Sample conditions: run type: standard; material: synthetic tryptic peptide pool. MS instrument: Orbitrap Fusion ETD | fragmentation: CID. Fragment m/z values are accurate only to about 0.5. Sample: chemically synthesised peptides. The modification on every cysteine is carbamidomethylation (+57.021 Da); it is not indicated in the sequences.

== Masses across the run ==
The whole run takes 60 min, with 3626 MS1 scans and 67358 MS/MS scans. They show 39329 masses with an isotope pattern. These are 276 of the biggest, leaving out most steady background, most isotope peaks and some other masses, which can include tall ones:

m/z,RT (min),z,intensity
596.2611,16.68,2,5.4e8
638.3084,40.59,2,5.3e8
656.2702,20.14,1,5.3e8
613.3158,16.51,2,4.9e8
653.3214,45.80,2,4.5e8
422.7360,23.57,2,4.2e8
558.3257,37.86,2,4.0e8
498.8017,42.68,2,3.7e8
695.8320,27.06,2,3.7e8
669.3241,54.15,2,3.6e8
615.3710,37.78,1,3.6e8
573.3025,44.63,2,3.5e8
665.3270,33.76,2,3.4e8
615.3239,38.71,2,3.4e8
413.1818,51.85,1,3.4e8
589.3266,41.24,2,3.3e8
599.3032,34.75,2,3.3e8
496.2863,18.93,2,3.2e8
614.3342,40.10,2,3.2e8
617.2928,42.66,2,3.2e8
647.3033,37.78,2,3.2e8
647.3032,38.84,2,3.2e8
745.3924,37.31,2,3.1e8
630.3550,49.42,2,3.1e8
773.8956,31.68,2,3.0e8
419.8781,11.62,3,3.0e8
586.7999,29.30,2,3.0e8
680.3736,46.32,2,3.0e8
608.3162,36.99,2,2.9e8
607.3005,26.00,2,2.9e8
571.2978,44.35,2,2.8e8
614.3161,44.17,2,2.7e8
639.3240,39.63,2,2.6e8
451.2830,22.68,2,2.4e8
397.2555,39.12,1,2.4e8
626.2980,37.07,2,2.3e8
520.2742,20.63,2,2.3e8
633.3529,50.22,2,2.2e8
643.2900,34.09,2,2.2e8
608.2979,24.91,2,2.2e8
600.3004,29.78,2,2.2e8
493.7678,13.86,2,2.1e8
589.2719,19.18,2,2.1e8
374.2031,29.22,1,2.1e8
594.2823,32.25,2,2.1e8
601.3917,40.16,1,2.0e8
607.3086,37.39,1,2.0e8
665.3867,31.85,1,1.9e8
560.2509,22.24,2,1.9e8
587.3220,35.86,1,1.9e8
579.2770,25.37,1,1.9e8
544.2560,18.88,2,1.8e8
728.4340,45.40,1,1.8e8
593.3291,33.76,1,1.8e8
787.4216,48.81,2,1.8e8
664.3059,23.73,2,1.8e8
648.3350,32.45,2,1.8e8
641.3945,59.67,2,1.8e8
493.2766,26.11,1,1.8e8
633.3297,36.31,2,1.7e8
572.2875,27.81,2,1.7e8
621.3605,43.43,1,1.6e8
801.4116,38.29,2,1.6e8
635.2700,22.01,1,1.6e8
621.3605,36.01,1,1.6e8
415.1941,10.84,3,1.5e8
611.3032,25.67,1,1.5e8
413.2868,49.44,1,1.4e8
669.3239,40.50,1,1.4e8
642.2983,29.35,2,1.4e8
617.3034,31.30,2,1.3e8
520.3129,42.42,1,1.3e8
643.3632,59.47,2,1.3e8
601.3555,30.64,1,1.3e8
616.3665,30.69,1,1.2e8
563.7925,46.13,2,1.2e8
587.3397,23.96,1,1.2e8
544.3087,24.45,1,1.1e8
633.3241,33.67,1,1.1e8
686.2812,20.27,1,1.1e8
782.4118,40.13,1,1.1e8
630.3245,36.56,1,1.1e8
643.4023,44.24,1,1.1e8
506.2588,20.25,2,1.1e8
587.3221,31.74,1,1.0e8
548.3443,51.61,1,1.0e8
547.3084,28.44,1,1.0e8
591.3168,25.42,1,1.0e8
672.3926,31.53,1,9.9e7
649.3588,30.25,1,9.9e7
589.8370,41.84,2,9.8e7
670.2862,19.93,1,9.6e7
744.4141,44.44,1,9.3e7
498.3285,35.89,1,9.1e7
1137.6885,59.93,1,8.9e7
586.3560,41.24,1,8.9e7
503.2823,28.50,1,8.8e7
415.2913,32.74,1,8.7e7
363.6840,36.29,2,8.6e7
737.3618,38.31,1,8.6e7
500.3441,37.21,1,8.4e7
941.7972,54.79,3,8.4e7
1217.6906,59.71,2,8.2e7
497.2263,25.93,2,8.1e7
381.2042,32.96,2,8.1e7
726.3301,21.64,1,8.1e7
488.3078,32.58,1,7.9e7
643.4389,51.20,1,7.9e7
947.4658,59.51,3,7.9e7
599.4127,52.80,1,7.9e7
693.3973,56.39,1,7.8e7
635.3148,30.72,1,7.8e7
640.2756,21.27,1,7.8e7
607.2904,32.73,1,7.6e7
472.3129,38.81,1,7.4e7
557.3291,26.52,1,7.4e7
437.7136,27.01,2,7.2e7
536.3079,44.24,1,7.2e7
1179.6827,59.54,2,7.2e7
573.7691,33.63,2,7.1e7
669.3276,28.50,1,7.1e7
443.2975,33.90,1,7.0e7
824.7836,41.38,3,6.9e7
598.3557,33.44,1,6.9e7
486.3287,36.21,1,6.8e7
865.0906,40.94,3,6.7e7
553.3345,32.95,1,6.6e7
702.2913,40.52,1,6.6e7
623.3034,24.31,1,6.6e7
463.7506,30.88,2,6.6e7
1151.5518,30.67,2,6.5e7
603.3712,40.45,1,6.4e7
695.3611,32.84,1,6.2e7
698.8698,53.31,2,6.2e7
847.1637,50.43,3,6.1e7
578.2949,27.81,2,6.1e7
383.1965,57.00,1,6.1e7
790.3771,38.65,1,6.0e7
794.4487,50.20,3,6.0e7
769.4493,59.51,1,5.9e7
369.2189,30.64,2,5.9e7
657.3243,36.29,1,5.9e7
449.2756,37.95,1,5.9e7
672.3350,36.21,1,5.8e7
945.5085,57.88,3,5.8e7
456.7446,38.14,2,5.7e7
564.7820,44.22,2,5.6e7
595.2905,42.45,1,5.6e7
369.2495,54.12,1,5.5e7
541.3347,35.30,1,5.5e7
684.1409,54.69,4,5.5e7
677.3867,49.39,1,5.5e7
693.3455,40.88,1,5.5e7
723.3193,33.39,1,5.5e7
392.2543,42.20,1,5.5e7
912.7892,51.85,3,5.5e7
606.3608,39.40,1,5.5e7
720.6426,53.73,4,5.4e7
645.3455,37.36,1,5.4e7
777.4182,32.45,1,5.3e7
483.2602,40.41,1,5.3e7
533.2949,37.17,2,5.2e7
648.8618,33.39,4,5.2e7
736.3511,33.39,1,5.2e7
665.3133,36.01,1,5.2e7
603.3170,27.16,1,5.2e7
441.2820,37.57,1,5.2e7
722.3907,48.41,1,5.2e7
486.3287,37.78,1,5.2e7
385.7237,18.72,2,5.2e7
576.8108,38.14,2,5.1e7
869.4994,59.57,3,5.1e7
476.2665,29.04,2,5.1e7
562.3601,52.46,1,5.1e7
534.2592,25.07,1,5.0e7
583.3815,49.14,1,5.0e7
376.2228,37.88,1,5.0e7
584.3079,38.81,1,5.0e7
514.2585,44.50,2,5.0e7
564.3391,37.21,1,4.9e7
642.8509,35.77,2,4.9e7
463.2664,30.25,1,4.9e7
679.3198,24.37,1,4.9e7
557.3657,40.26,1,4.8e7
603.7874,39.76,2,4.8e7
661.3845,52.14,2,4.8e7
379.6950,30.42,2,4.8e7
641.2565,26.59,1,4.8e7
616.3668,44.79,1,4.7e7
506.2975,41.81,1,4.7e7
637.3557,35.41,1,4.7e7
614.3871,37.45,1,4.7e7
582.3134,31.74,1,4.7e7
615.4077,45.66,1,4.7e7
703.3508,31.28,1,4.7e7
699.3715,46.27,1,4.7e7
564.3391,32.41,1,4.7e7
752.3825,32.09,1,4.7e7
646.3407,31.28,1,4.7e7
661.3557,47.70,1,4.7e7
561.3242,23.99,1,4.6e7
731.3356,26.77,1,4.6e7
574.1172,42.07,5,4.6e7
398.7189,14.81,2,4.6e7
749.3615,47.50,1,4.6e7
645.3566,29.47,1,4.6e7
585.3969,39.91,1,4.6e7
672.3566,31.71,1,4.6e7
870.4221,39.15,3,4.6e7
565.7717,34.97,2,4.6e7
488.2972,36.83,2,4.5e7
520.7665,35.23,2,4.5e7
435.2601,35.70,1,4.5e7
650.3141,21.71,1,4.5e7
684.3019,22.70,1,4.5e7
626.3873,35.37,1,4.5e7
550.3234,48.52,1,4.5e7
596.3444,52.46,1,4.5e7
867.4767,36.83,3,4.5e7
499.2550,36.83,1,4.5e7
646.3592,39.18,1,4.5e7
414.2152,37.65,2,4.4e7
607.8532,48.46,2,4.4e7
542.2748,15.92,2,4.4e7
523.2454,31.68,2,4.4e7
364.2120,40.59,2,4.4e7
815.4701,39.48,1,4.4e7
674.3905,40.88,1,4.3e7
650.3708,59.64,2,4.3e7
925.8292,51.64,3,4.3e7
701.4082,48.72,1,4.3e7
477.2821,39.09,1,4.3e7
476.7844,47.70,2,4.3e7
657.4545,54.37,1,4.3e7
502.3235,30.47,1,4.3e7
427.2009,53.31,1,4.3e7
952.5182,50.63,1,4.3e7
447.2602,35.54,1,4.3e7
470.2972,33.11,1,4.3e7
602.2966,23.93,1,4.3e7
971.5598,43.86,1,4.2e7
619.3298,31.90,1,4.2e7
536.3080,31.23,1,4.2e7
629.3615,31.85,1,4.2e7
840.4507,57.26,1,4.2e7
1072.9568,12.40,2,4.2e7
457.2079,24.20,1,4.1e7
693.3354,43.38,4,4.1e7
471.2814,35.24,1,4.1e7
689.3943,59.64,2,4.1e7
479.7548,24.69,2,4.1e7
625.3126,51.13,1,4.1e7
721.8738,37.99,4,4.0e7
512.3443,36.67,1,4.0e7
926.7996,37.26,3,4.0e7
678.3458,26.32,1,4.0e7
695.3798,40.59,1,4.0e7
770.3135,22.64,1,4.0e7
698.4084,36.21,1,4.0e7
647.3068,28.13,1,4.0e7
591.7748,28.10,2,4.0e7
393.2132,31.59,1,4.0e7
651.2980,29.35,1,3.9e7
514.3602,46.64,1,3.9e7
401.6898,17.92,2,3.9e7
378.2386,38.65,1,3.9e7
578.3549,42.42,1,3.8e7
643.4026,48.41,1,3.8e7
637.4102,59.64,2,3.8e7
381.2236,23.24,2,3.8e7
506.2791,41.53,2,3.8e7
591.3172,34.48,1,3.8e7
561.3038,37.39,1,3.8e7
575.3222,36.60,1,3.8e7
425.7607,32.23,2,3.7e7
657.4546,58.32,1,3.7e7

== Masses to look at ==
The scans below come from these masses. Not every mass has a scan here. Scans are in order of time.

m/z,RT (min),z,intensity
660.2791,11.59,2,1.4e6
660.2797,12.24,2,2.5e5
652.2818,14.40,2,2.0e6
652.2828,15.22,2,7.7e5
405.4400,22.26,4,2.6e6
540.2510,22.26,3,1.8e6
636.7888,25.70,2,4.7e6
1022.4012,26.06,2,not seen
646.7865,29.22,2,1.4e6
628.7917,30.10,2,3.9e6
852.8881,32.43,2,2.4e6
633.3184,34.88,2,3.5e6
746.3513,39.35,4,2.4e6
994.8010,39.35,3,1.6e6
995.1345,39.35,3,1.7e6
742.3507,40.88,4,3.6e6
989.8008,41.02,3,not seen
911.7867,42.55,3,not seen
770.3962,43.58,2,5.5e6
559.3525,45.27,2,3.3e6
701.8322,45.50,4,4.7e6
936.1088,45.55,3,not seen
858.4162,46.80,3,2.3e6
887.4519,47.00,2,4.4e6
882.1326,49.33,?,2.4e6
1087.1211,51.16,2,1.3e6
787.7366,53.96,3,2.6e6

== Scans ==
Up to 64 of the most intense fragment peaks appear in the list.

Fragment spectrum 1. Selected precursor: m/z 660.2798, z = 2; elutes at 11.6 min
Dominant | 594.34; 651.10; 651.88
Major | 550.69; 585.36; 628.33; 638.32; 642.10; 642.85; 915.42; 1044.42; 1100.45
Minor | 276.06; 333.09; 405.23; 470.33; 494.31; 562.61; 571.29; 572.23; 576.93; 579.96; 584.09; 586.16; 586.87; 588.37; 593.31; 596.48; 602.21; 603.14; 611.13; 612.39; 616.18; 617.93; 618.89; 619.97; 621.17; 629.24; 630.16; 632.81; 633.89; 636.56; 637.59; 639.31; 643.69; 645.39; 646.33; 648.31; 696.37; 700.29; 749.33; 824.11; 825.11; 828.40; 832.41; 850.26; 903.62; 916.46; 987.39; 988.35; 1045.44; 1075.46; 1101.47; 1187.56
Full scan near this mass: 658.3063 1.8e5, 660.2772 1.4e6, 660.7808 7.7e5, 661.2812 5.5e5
Marked peaks:
y3: 333.09
y4: 470.33
y5: 571.29
y6: 700.29
y7: 828.40
y8: 915.42
y9: 1044.42
y10^2+: 586.87
b2: 276.06
b3: 405.23
b6: 749.33
b7: 850.26
b8: 987.39
b8^2+: 494.31
b9: 1100.45
b9^2+: 550.69
b10: 1187.56
b10^2+: 594.34
b5-H2O: 602.21
b5-NH3: 603.14
b7-H2O: 832.41
precursor-H2O^2+: 651.10
y5 isotope: 572.23
y8 isotope: 916.46
y9 isotope: 1045.44
b9 isotope: 1101.47
Candidate: M[+15.9949]QESQETHISN
Posterior probability: 0.99

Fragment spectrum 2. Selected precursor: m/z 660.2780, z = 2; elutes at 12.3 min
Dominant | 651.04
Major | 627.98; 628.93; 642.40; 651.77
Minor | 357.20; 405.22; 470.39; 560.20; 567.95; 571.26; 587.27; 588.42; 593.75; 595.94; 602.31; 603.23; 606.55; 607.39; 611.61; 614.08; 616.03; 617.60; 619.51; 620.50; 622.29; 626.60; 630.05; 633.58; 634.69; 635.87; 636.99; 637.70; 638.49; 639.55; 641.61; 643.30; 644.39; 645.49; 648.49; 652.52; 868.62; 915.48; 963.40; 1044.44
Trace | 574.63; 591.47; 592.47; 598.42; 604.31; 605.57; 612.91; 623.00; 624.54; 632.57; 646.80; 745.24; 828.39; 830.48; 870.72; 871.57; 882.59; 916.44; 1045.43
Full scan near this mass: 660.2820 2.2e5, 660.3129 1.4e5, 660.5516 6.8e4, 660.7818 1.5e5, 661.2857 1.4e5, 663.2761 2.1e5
Marked peaks:
y4: 470.39
y5: 571.26
y7: 828.39
y8: 915.48
y9: 1044.44
b3: 405.22
b5-H2O: 602.31
b5-NH3: 603.23
precursor-H2O^2+: 651.04
y8 isotope: 916.44
y9 isotope: 1045.43
Candidate: M[+15.9949]QESQETHISN
Posterior probability: 0.30

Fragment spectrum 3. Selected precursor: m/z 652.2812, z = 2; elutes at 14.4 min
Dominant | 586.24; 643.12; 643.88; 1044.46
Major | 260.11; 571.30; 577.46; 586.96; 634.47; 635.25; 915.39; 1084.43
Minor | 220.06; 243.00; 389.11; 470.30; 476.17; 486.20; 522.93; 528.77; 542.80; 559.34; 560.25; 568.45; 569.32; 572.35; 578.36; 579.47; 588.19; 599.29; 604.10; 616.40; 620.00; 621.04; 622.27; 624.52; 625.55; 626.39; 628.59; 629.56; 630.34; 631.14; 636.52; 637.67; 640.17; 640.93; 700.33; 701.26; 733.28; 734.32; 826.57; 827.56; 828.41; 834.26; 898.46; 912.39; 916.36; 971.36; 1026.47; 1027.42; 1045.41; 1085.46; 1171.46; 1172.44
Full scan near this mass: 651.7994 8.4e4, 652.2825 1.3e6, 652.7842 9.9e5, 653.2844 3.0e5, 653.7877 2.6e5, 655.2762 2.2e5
Compared with scan 1, the neutral mass is about 16.00 Da lighter. The peaks in common include scan 1's y4, y5, y6, y7, y8, y9 and y10^2+. Shifted by that mass: scan 1's b2 to 260.11, b3 to 389.11, b6 to 733.28, b7 to 834.26, b8 to 971.36.
Marked peaks:
y2: 220.06
y4: 470.30
y5: 571.30
y6: 700.33
y7: 828.41
y8: 915.39
y9: 1044.46
y9^2+: 522.93
y10: 1172.44
y10^2+: 586.96
b2: 260.11
b3: 389.11
b4: 476.17
b5: 604.10
b6: 733.28
b7: 834.26
b8: 971.36
b8^2+: 486.20
b9: 1084.43
b9^2+: 542.80
b10: 1171.46
y8-NH3: 898.46
y9-H2O: 1026.47
y9-NH3: 1027.42
b2-NH3: 243.00
b5-H2O or b10^2+: 586.24
precursor-H2O^2+: 643.12
y6 isotope: 701.26
b6 isotope: 734.32
y8 isotope: 916.36
y9 isotope: 1045.41
b9 isotope: 1085.46
Candidate: MQESQETHISN
Posterior probability: 0.99

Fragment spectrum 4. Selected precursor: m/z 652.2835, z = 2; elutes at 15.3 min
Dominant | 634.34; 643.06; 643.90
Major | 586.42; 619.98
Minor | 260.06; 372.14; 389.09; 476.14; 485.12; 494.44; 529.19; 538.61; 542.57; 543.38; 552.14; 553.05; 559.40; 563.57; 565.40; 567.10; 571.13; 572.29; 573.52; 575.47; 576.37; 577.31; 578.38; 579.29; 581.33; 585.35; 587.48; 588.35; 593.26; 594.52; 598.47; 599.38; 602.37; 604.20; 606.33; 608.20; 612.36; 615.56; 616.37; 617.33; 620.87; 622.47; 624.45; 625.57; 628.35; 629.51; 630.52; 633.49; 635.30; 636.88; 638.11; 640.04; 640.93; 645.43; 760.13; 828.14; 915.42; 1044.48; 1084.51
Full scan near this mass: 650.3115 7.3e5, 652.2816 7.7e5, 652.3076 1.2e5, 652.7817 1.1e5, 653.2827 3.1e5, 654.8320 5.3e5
The same precursor as scan 3. Recurring here: that scan's b2, b3, b4, b5, b9, y5, y8 and y9.
Marked peaks:
y5: 571.13
y8: 915.42
y9: 1044.48
b2: 260.06
b3: 389.09
b4: 476.14
b5: 604.20
b9: 1084.51
b3-NH3: 372.14
b10^2+ or b5-H2O: 586.42
precursor-H2O^2+: 643.06
Candidate: MQESQETHISN
Posterior probability: 0.98

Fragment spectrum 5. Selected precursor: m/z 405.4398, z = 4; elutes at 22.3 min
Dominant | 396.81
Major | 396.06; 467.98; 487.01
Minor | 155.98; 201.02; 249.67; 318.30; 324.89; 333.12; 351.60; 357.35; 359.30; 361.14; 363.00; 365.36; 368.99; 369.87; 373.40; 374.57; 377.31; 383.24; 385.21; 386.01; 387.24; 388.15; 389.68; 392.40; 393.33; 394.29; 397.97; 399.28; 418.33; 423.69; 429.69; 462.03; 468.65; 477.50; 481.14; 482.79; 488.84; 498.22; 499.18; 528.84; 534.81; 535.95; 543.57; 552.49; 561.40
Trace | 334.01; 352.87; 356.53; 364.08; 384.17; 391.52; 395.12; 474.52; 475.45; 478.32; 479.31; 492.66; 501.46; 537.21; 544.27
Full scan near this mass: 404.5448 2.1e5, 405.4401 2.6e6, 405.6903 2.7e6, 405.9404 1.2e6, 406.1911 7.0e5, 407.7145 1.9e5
Marked peaks:
y1: 155.98
y3: 385.21
y4: 498.22
y9^3+: 363.00
y11^3+: 429.69
b3: 333.12
b10^2+: 561.40
y8^2+ or y13^3+: 487.01
Candidate: CGDSLNHSLHLTQH
Posterior probability: 0.99

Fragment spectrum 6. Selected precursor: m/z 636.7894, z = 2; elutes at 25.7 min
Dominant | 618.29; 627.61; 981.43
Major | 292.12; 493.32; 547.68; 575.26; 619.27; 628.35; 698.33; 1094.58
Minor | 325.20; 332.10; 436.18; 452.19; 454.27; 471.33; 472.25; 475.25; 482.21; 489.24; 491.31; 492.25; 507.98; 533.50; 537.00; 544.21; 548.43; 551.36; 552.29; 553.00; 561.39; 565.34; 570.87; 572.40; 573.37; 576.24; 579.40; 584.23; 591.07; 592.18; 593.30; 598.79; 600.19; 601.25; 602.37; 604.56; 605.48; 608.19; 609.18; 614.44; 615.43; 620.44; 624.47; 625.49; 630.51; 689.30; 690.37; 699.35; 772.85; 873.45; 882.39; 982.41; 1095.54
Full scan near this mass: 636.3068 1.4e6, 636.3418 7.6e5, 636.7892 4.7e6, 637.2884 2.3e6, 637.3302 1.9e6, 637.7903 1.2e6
Marked peaks:
y2: 292.12
y5: 575.26
y6: 689.30
b5: 584.23
b6: 698.33
b8: 882.39
b9: 981.43
b9^2+: 491.31
b10: 1094.58
precursor-H2O^2+: 627.61
y5 isotope: 576.24
y6 isotope: 690.37
b6 isotope: 699.35
b9 isotope: 982.41
b10 isotope: 1095.54
Candidate: HEM[+15.9949]VANPSVLC
Posterior probability: 0.50
Not ruled out: HEM[+15.9949]VANPSVIC, probability 0.50

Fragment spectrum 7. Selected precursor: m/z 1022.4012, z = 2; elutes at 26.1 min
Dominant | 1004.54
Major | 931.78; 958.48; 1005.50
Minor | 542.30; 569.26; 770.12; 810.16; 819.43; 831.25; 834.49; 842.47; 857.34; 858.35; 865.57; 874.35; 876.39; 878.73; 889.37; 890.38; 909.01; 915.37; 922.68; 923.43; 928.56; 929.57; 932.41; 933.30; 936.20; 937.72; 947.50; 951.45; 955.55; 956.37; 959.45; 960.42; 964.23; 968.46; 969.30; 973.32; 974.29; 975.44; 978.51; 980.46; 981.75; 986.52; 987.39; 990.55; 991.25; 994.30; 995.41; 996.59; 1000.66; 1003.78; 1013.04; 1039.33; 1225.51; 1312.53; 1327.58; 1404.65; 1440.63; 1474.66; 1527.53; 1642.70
Marked peaks:
y7: 831.25
y8: 968.46
y9: 1039.33
y10: 1225.51
y11: 1312.53
y12: 1440.63
y13: 1527.53
y14: 1642.70
y16^2+: 928.56
b8: 819.43
b9: 1005.50
b12: 1327.58
b13: 1474.66
b16^2+: 874.35
y8-NH3: 951.45
y8 isotope: 969.30
Candidate: TSVNDSQSWAHNM[+15.9949]GSEDY
Posterior probability: 0.99

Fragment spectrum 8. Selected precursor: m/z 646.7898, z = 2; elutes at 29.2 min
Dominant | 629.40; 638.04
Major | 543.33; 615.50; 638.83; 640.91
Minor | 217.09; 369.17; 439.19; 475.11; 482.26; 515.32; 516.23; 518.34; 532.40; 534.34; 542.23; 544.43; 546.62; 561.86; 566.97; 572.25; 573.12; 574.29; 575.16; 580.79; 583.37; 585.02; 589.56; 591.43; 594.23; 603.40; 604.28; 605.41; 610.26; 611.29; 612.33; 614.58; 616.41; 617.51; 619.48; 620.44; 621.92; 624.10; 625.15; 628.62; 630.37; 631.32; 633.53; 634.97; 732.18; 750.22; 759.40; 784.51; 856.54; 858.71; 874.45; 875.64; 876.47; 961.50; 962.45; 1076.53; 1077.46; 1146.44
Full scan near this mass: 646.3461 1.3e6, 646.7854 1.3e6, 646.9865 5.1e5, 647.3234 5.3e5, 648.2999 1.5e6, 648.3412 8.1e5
Marked peaks:
y4: 543.33
y6: 759.40
y7: 874.45
y8: 961.50
y9: 1076.53
b2: 217.09
b5: 534.34
b7: 750.22
b10: 1146.44
b5-H2O: 516.23
b7-H2O: 732.18
precursor-H2O^2+: 638.04
Candidate: SEDSDSEPLWK
Posterior probability: 0.90

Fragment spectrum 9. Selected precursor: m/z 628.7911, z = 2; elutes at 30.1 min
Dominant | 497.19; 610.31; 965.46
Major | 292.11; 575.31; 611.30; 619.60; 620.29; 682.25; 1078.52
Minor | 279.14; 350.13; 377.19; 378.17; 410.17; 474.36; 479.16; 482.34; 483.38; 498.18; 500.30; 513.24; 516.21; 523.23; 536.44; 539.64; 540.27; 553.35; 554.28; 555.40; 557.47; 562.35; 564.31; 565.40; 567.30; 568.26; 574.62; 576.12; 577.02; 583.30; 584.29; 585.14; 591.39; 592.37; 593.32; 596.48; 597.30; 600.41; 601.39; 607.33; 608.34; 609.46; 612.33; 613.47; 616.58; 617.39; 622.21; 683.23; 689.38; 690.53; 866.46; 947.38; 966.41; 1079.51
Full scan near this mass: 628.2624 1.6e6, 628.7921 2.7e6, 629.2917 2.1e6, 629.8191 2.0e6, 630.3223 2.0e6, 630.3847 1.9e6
Marked peaks:
y2: 292.11
y5: 575.31
y6: 689.38
b4: 497.19
b5: 568.26
b6: 682.25
b8: 866.46
b9: 965.46
b9^2+: 483.38
b10: 1078.52
b4-H2O: 479.16
b9-H2O: 947.38
precursor-H2O^2+: 619.60
b4 isotope: 498.18
y5 isotope: 576.12
b6 isotope: 683.23
b9 isotope: 966.41
b10 isotope: 1079.51
Candidate: HEMVANPSVLC
Posterior probability: 0.50
Not ruled out: HEMVANPSVIC, probability 0.50

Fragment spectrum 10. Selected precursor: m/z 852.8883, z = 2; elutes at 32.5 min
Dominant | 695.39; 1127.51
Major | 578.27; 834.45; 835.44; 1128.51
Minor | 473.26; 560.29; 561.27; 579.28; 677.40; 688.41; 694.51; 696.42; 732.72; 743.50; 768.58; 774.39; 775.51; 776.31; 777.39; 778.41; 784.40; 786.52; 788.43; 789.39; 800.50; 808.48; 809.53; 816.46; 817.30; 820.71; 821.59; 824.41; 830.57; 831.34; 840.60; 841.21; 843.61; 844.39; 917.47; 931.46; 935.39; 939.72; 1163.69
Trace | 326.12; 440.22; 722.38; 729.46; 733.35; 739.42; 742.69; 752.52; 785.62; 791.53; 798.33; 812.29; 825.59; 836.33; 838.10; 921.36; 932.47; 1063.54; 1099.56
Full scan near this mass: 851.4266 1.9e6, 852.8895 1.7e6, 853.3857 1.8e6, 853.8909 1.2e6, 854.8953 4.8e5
Marked peaks:
y5: 578.27
y6: 677.40
y7: 774.39
y8: 921.36
b7: 784.40
b8: 931.46
b10: 1127.51
b13^2+: 743.50
b14^2+: 800.50
y5-H2O: 560.29
y5-NH3: 561.27
a10: 1099.56
y5 isotope: 579.28
y7 isotope: 775.51
b8 isotope: 932.47
b10 isotope: 1128.51
Candidate: LPHSEGYM[+15.9949]PVPNFNS
Posterior probability: 0.90

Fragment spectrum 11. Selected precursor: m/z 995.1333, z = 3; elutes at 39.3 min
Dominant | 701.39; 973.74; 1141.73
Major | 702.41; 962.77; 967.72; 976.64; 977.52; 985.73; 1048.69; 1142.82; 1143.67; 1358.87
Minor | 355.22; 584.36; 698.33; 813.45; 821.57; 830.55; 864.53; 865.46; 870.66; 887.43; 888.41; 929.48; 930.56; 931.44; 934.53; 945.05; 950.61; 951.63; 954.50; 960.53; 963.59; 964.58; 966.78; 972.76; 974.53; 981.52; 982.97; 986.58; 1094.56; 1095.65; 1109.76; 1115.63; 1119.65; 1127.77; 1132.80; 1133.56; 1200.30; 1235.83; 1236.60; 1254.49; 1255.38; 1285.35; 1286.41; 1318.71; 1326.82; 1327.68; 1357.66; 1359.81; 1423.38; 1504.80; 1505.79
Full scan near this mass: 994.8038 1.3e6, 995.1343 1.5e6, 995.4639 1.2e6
Marked peaks:
y6: 701.39
y7: 887.43
y9: 1115.63
y11: 1357.66
y12: 1504.80
y13^2+: 821.57
y15^2+: 945.05
y20^2+: 1200.30
y21^2+: 1235.83
y22^2+: 1285.35
y23^2+: 1358.87
y24^2+: 1423.38
b5: 584.36
b6: 698.33
b9: 981.52
b14^2+: 813.45
b15^2+: 870.66
b16^2+: 934.53
b18^2+: 1048.69
b19^2+: 1141.73
b22^2+: 1318.71
b17-H2O^2+: 982.97
b10 or y18^2+: 1094.56
b11 or b21^2+: 1254.49
y6 isotope: 702.41
y7 isotope: 888.41
y12 isotope: 1505.79
Candidate: HEM[+15.9949]VANPSVLCSHFNQDLWPEQSIK selected as M+1
Posterior probability: 0.90

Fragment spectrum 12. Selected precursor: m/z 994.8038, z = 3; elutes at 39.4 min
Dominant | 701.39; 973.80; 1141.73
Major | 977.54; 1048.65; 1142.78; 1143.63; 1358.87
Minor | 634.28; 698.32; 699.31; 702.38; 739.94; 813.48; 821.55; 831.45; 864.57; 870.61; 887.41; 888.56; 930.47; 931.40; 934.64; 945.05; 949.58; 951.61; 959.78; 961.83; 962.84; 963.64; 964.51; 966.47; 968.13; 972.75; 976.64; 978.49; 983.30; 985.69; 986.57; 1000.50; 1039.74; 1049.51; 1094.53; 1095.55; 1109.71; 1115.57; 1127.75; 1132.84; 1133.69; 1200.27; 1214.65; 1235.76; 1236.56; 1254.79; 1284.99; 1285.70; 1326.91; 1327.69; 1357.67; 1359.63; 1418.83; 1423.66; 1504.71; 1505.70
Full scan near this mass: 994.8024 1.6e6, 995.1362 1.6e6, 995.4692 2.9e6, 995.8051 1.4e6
Marked peaks:
y6: 701.39
y7: 887.41
y8: 1000.50
y9: 1115.57
y11: 1357.67
y12: 1504.71
y13^2+: 821.55
y15^2+: 945.05
y20^2+: 1200.27
y21^2+: 1235.76
y23^2+: 1358.87
y24^2+: 1423.66
b6: 698.32
b13^2+: 739.94
b14^2+: 813.48
b15^2+: 870.61
b16^2+: 934.64
b18^2+: 1048.65
b19^2+: 1141.73
b24^2+: 1418.83
b18-H2O^2+: 1039.74
b10 or y18^2+: 1094.53
b6 isotope: 699.31
y6 isotope: 702.38
y7 isotope: 888.56
y12 isotope: 1505.70
Candidate: HEM[+15.9949]VANPSVLCSHFNQDLWPEQSIK
Posterior probability: 0.99

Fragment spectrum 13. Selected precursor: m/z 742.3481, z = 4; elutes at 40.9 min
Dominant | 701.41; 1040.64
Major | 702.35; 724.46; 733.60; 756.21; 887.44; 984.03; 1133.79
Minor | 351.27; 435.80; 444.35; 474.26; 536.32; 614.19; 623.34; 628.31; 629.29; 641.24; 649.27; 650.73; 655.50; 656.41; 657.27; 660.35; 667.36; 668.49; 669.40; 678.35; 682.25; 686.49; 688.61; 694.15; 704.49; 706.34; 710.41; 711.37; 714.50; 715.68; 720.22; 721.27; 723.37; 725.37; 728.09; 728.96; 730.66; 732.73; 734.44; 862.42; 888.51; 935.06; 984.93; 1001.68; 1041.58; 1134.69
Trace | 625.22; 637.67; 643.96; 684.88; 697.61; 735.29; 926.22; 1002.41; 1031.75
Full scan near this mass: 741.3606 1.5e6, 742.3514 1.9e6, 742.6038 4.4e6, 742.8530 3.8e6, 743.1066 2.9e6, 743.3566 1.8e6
Against scan 12, this peptide measures about 16.03 Da lighter. Recurring here: scan 12's y6 and y7. Shifted by that mass, divided by the ion's charge: scan 12's b6 to 682.25, b15^2+ to 862.42, b18^2+ to 1040.64, b19^2+ to 1133.79.
Marked peaks:
y6: 701.41
y6^2+: 351.27
y7: 887.44
y7^2+: 444.35
y16^2+: 1001.68
b6: 682.25
b15^2+: 862.42
b17^2+: 984.03
b17^3+: 656.41
b18^2+: 1040.64
b18^3+: 694.15
b19^2+: 1133.79
b19^3+: 756.21
y6 isotope: 702.35
y7 isotope: 888.51
Candidate: HEMVANPSVLCSHFNQDLWPEQSIK
Posterior probability: 0.90

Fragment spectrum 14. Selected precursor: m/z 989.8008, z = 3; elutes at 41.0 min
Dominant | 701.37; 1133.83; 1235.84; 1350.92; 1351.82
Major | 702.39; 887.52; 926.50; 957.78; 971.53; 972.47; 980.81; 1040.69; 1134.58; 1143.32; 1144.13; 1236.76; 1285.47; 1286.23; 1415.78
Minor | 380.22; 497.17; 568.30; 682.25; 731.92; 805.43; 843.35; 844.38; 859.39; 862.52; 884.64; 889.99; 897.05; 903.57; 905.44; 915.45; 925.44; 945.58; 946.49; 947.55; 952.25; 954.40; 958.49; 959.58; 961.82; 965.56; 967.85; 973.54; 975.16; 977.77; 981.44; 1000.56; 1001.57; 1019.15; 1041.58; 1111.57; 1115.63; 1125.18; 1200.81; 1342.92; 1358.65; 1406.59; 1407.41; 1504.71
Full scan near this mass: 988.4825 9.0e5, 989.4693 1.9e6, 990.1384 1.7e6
Marked peaks:
y6: 701.37
y7: 887.52
y8: 1000.56
y9: 1115.63
y11: 1358.65
y15^2+: 945.58
y19^2+: 1143.32
y20^2+: 1200.81
y21^2+: 1235.84
y22^2+: 1285.47
y23^2+: 1350.92
y24^2+: 1415.78
b4: 497.17
b5: 568.30
b6: 682.25
b9: 965.56
b13^2+: 731.92
b14^2+: 805.43
b15^2+: 862.52
b19^2+: 1133.83
b23^3+: 903.57
b3-H2O: 380.22
b19-H2O^2+: 1125.18
y6 isotope: 702.39
Candidate: HEMVANPSVLCSHFNQ[+0.9840]DLWPEQSIK
Posterior probability: 0.40
Not ruled out: HEMVANPSVLCSHFNQDLWPEQSIK selected as M+1, probability 0.30; HEMVANPSVLCSHFN[+0.9840]QDLWPEQSIK, probability 0.25

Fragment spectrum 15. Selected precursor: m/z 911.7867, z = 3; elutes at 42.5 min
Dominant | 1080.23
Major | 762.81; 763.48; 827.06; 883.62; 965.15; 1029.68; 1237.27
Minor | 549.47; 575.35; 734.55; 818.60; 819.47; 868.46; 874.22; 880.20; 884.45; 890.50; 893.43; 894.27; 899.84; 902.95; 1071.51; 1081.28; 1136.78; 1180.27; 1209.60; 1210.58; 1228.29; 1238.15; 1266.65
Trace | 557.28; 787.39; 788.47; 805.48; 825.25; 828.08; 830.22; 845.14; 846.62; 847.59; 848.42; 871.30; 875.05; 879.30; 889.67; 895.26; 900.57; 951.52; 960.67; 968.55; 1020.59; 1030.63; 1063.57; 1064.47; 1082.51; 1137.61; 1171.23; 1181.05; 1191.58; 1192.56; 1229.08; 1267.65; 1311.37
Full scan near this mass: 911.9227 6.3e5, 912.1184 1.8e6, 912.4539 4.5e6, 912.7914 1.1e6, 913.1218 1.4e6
Marked peaks:
y13^2+: 734.55
y15^2+: 827.06
y16^2+: 883.62
y17^2+: 965.15
y18^2+: 1029.68
y19^2+: 1080.23
y20^2+: 1136.78
y21^2+: 1180.27
y22^2+: 1237.27
b5: 575.35
b7: 805.48
b10: 1209.60
b11: 1266.65
b5-H2O: 557.28
b9-H2O: 1063.57
b9-NH3: 1064.47
b10-H2O: 1191.58
y14^2+ or b13^2+: 762.81
b11 isotope: 1267.65
Candidate: IFNSLTEYIQGPCIGNQQSLAHSR
Posterior probability: 0.99

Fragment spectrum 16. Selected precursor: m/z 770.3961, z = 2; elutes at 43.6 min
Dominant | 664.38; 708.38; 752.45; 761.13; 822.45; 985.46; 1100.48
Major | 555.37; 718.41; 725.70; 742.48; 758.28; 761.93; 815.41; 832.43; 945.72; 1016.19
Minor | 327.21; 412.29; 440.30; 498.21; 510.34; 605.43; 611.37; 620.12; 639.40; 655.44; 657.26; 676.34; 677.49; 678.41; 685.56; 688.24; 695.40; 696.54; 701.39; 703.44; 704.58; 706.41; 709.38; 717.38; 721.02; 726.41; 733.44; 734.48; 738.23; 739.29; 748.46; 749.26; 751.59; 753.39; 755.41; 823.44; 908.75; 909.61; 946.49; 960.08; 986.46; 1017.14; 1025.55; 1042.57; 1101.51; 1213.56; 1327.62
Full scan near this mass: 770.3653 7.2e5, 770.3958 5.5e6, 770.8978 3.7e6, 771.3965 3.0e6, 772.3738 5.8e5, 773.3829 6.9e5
Marked peaks:
y5: 498.21
y6: 611.37
y7: 708.38
y8: 822.45
y9: 985.46
y10: 1100.48
y11: 1213.56
y12: 1327.62
y12^2+: 664.38
y13^2+: 721.02
b3: 327.21
b4: 440.30
b5: 555.37
b6: 718.41
b7: 832.43
b9: 1042.57
b6-NH3: 701.39
b7-NH3: 815.41
b9-NH3: 1025.55
a4: 412.29
precursor-H2O^2+: 761.13
y7 isotope: 709.38
y8 isotope: 823.44
y9 isotope: 986.46
y10 isotope: 1101.51
Candidate: VLNLDYNPLGDHVA
Posterior probability: 0.99

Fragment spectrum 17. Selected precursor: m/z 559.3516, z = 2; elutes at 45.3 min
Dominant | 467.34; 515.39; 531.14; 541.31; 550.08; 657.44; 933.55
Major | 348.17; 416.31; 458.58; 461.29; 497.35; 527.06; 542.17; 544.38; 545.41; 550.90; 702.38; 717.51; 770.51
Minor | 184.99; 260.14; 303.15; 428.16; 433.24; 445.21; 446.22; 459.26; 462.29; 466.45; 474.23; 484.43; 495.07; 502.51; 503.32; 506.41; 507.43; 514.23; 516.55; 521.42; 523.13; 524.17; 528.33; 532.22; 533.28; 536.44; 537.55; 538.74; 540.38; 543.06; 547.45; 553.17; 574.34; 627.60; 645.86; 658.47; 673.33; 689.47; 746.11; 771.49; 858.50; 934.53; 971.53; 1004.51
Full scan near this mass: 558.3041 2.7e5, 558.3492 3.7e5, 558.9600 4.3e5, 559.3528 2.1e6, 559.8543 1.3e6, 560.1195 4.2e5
Marked peaks:
y2: 260.14
y4: 416.31
y5: 544.38
y6: 657.44
y7: 770.51
y8: 933.55
y8^2+: 467.34
y9: 1004.51
b2: 184.99
b3: 348.17
b4: 461.29
b5: 574.34
b6: 702.38
b8: 858.50
b9: 971.53
a4: 433.24
precursor-H2O^2+: 550.08
b4 isotope: 462.29
y6 isotope: 658.47
y7 isotope: 771.49
y8 isotope: 934.53
Candidate: IAYILQGVLK
Posterior probability: 0.99

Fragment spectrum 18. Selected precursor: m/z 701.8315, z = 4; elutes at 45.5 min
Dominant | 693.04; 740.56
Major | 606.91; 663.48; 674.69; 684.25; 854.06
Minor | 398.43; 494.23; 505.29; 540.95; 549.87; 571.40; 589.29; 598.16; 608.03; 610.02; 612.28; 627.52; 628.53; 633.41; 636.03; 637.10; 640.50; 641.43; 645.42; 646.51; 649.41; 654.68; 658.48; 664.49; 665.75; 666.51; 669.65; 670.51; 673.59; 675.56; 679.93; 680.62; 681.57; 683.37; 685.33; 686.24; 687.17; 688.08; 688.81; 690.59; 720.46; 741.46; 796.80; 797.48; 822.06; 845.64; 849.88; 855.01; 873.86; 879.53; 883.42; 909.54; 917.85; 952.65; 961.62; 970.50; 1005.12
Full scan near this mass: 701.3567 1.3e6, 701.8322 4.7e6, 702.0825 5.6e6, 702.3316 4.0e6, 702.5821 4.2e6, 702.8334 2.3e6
Marked peaks:
y12^2+: 740.56
y13^2+: 796.80
y14^2+: 854.06
y15^2+: 917.85
y16^2+: 961.62
y16^3+: 641.43
y17^2+: 1005.12
y17^3+: 670.51
y22^3+: 879.53
b5: 505.29
b6: 633.41
b8: 883.42
b9: 970.50
b10^2+: 549.87
b11^2+: 606.91
b12^2+: 663.48
y6-H2O: 658.48
Candidate: APAQHQYSSQNLMEM[+15.9949]VHCFVALAR
Posterior probability: 0.80
Not ruled out: APAQHQYSSQNLM[+15.9949]EMVHCFVALAR, probability 0.05

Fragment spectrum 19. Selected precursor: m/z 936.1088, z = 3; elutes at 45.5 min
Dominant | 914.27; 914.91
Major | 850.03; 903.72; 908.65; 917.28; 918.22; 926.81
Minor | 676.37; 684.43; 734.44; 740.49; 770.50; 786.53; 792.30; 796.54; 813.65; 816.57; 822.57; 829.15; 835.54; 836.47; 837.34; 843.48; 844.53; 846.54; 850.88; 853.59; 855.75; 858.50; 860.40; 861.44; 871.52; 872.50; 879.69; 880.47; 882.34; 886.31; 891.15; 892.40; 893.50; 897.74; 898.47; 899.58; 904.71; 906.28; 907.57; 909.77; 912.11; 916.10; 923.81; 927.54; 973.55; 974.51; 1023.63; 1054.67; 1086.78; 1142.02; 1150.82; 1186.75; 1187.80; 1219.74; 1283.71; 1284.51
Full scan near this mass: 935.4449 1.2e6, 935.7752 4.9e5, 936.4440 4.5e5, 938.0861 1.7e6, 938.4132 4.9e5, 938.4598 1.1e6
Marked peaks:
y6: 676.37
y7: 836.47
y8: 973.55
y10: 1219.74
y12^2+: 740.49
y15^2+: 918.22
y18^2+: 1086.78
y19^2+: 1150.82
b7: 796.54
y7 isotope: 837.34
y8 isotope: 974.51
Candidate: APAQHQYSSQNLMEM[+15.9949]VHCFVALAR selected as M+2
Posterior probability: 0.65
Not ruled out: APAQHQYSSQNLM[+15.9949]EMVHCFVALAR selected as M+2, probability 0.25

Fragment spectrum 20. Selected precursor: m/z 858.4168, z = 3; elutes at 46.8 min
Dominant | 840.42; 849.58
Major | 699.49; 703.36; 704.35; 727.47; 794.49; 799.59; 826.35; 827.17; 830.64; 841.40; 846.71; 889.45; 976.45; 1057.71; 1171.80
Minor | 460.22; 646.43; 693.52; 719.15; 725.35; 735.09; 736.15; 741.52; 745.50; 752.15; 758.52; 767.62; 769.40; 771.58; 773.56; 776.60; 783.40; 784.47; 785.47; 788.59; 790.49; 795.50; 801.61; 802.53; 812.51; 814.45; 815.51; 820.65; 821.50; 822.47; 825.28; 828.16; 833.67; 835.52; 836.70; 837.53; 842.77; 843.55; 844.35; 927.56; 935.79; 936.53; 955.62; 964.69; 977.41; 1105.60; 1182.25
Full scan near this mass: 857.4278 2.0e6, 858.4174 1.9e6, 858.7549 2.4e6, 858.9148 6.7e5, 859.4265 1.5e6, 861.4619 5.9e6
Marked peaks:
y4: 460.22
y6: 703.36
y7: 889.45
y8: 976.45
y9: 1105.60
y22^2+: 1182.25
y23^3+: 826.35
b14^2+: 699.49
b15^2+: 735.09
b16^2+: 799.59
b19^2+: 964.69
b20^2+: 1057.71
b22^2+: 1171.80
b19-H2O^2+: 955.62
y5 or y11^2+: 646.43
y6 isotope: 704.35
y8 isotope: 977.41
Candidate: PLHSVGYTALVGSDAESWGWDLGR
Posterior probability: 0.90

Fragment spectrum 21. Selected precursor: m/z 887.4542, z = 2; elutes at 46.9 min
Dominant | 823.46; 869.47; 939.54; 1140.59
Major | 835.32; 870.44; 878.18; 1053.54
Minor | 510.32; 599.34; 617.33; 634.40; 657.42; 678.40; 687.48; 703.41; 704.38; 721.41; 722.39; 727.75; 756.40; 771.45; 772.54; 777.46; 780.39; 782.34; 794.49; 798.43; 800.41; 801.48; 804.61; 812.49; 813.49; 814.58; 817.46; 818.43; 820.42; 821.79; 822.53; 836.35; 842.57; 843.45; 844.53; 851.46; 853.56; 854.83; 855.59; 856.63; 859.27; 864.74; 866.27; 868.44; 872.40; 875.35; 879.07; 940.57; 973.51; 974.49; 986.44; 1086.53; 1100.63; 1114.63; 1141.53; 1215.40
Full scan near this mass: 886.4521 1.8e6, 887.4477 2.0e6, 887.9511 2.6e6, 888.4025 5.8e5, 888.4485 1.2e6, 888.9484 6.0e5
Marked peaks:
y4: 510.32
y5: 657.42
y6: 771.45
y7: 842.57
y8: 939.54
y9: 1053.54
y10: 1140.59
y14^2+: 777.46
b6: 634.40
b7: 721.41
b6-NH3: 617.33
b7-H2O: 703.41
b7-NH3: 704.38
b8-H2O: 817.46
b10-NH3: 986.44
precursor-H2O^2+: 878.18
y6 isotope: 772.54
y8 isotope: 940.57
y10 isotope: 1141.53
Candidate: GYVSNISNPANFHIQL
Posterior probability: 0.90

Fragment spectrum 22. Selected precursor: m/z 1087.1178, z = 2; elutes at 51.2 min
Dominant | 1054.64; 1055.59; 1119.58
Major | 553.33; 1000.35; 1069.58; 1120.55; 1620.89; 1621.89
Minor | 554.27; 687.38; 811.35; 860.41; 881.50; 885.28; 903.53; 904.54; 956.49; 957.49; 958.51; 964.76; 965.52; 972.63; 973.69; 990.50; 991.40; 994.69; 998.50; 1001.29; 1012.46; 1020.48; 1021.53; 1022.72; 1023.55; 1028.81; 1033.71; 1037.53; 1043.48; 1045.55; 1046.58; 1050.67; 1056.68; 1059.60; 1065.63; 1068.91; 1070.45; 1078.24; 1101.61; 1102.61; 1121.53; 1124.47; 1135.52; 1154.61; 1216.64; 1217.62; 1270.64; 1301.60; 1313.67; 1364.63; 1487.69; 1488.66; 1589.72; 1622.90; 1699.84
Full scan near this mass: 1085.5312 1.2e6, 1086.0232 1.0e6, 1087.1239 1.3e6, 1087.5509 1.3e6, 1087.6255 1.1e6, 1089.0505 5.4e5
Marked peaks:
y6: 553.33
y9: 860.41
y10: 957.49
y11: 1054.64
y13: 1270.64
b9: 903.53
b10: 990.50
b11: 1119.58
b12: 1216.64
b13: 1313.67
b16: 1620.89
b19^2+: 964.76
b20^2+: 1000.35
b21^2+: 1028.81
b10-H2O: 972.63
b11-H2O: 1101.61
b17-H2O: 1699.84
precursor-H2O^2+: 1078.24
y6 isotope: 554.27
b9 isotope: 904.54
y10 isotope: 958.51
y11 isotope: 1055.59
b11 isotope: 1120.55
b12 isotope: 1217.62
b16 isotope: 1621.89
Candidate: ILIHGLQGASEPPPPLPPLAGV
Posterior probability: 0.90

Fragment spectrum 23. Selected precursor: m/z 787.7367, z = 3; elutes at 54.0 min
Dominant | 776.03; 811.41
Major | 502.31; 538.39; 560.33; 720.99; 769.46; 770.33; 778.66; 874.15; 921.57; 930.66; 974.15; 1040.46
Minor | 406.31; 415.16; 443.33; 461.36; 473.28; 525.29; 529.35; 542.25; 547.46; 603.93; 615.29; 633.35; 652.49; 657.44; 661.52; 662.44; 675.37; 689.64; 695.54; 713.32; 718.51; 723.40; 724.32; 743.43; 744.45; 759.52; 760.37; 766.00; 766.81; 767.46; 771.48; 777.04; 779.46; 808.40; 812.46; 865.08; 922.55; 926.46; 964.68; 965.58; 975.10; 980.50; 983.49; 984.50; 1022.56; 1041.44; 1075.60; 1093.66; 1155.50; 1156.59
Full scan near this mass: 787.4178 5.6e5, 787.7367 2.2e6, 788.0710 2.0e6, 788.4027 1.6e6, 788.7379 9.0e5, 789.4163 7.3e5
Marked peaks:
y4: 415.16
y5: 502.31
y6: 615.29
y8: 811.41
y9: 926.46
y10: 983.49
y11: 1040.46
y12: 1155.50
y15^2+: 720.99
b7: 808.40
b8: 921.57
b8^2+: 461.36
b9: 1022.56
b10: 1093.66
b10^2+: 547.46
b11^2+: 603.93
b14^2+: 718.51
b15^2+: 776.03
b17^2+: 874.15
b18^2+: 930.66
b19^2+: 974.15
b10-H2O: 1075.60
b12^2+ or y14-H2O^2+: 661.52
y8 isotope: 812.46
b8 isotope: 922.55
y10 isotope: 984.50
y11 isotope: 1041.44
y12 isotope: 1156.59
Candidate: ETVHDLLLTALDGGDPVLSGTTH
Posterior probability: 0.99

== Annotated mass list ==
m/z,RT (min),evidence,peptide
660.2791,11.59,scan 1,M[+15.9949]QESQETHISN
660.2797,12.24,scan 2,M[+15.9949]QESQETHISN (only a guess)
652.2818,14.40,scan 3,MQESQETHISN
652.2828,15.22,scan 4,MQESQETHISN
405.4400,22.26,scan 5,CGDSLNHSLHLTQH
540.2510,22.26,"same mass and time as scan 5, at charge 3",CGDSLNHSLHLTQH
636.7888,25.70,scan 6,HEM[+15.9949]VANPSVLC (I or L uncertain)
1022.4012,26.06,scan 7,TSVNDSQSWAHNM[+15.9949]GSEDY
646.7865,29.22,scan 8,SEDSDSEPLWK
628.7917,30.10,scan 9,HEMVANPSVLC (I or L uncertain)
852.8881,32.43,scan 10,LPHSEGYM[+15.9949]PVPNFNS
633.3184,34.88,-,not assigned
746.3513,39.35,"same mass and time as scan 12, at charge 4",HEM[+15.9949]VANPSVLCSHFNQDLWPEQSIK
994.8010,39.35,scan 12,HEM[+15.9949]VANPSVLCSHFNQDLWPEQSIK
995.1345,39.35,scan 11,HEM[+15.9949]VANPSVLCSHFNQDLWPEQSIK selected as M+1
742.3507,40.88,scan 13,HEMVANPSVLCSHFNQDLWPEQSIK
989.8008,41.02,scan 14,HEMVANPSVLCSHFNQ[+0.9840]DLWPEQSIK (modification uncertain)
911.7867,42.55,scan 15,IFNSLTEYIQGPCIGNQQSLAHSR
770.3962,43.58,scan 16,VLNLDYNPLGDHVA
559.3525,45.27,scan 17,IAYILQGVLK
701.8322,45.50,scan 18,APAQHQYSSQNLMEM[+15.9949]VHCFVALAR (site uncertain)
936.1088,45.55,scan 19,APAQHQYSSQNLMEM[+15.9949]VHCFVALAR selected as M+2 (site uncertain)
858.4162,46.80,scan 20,PLHSVGYTALVGSDAESWGWDLGR
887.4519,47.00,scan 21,GYVSNISNPANFHIQL
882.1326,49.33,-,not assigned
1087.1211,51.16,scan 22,ILIHGLQGASEPPPPLPPLAGV
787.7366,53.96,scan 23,ETVHDLLLTALDGGDPVLSGTTH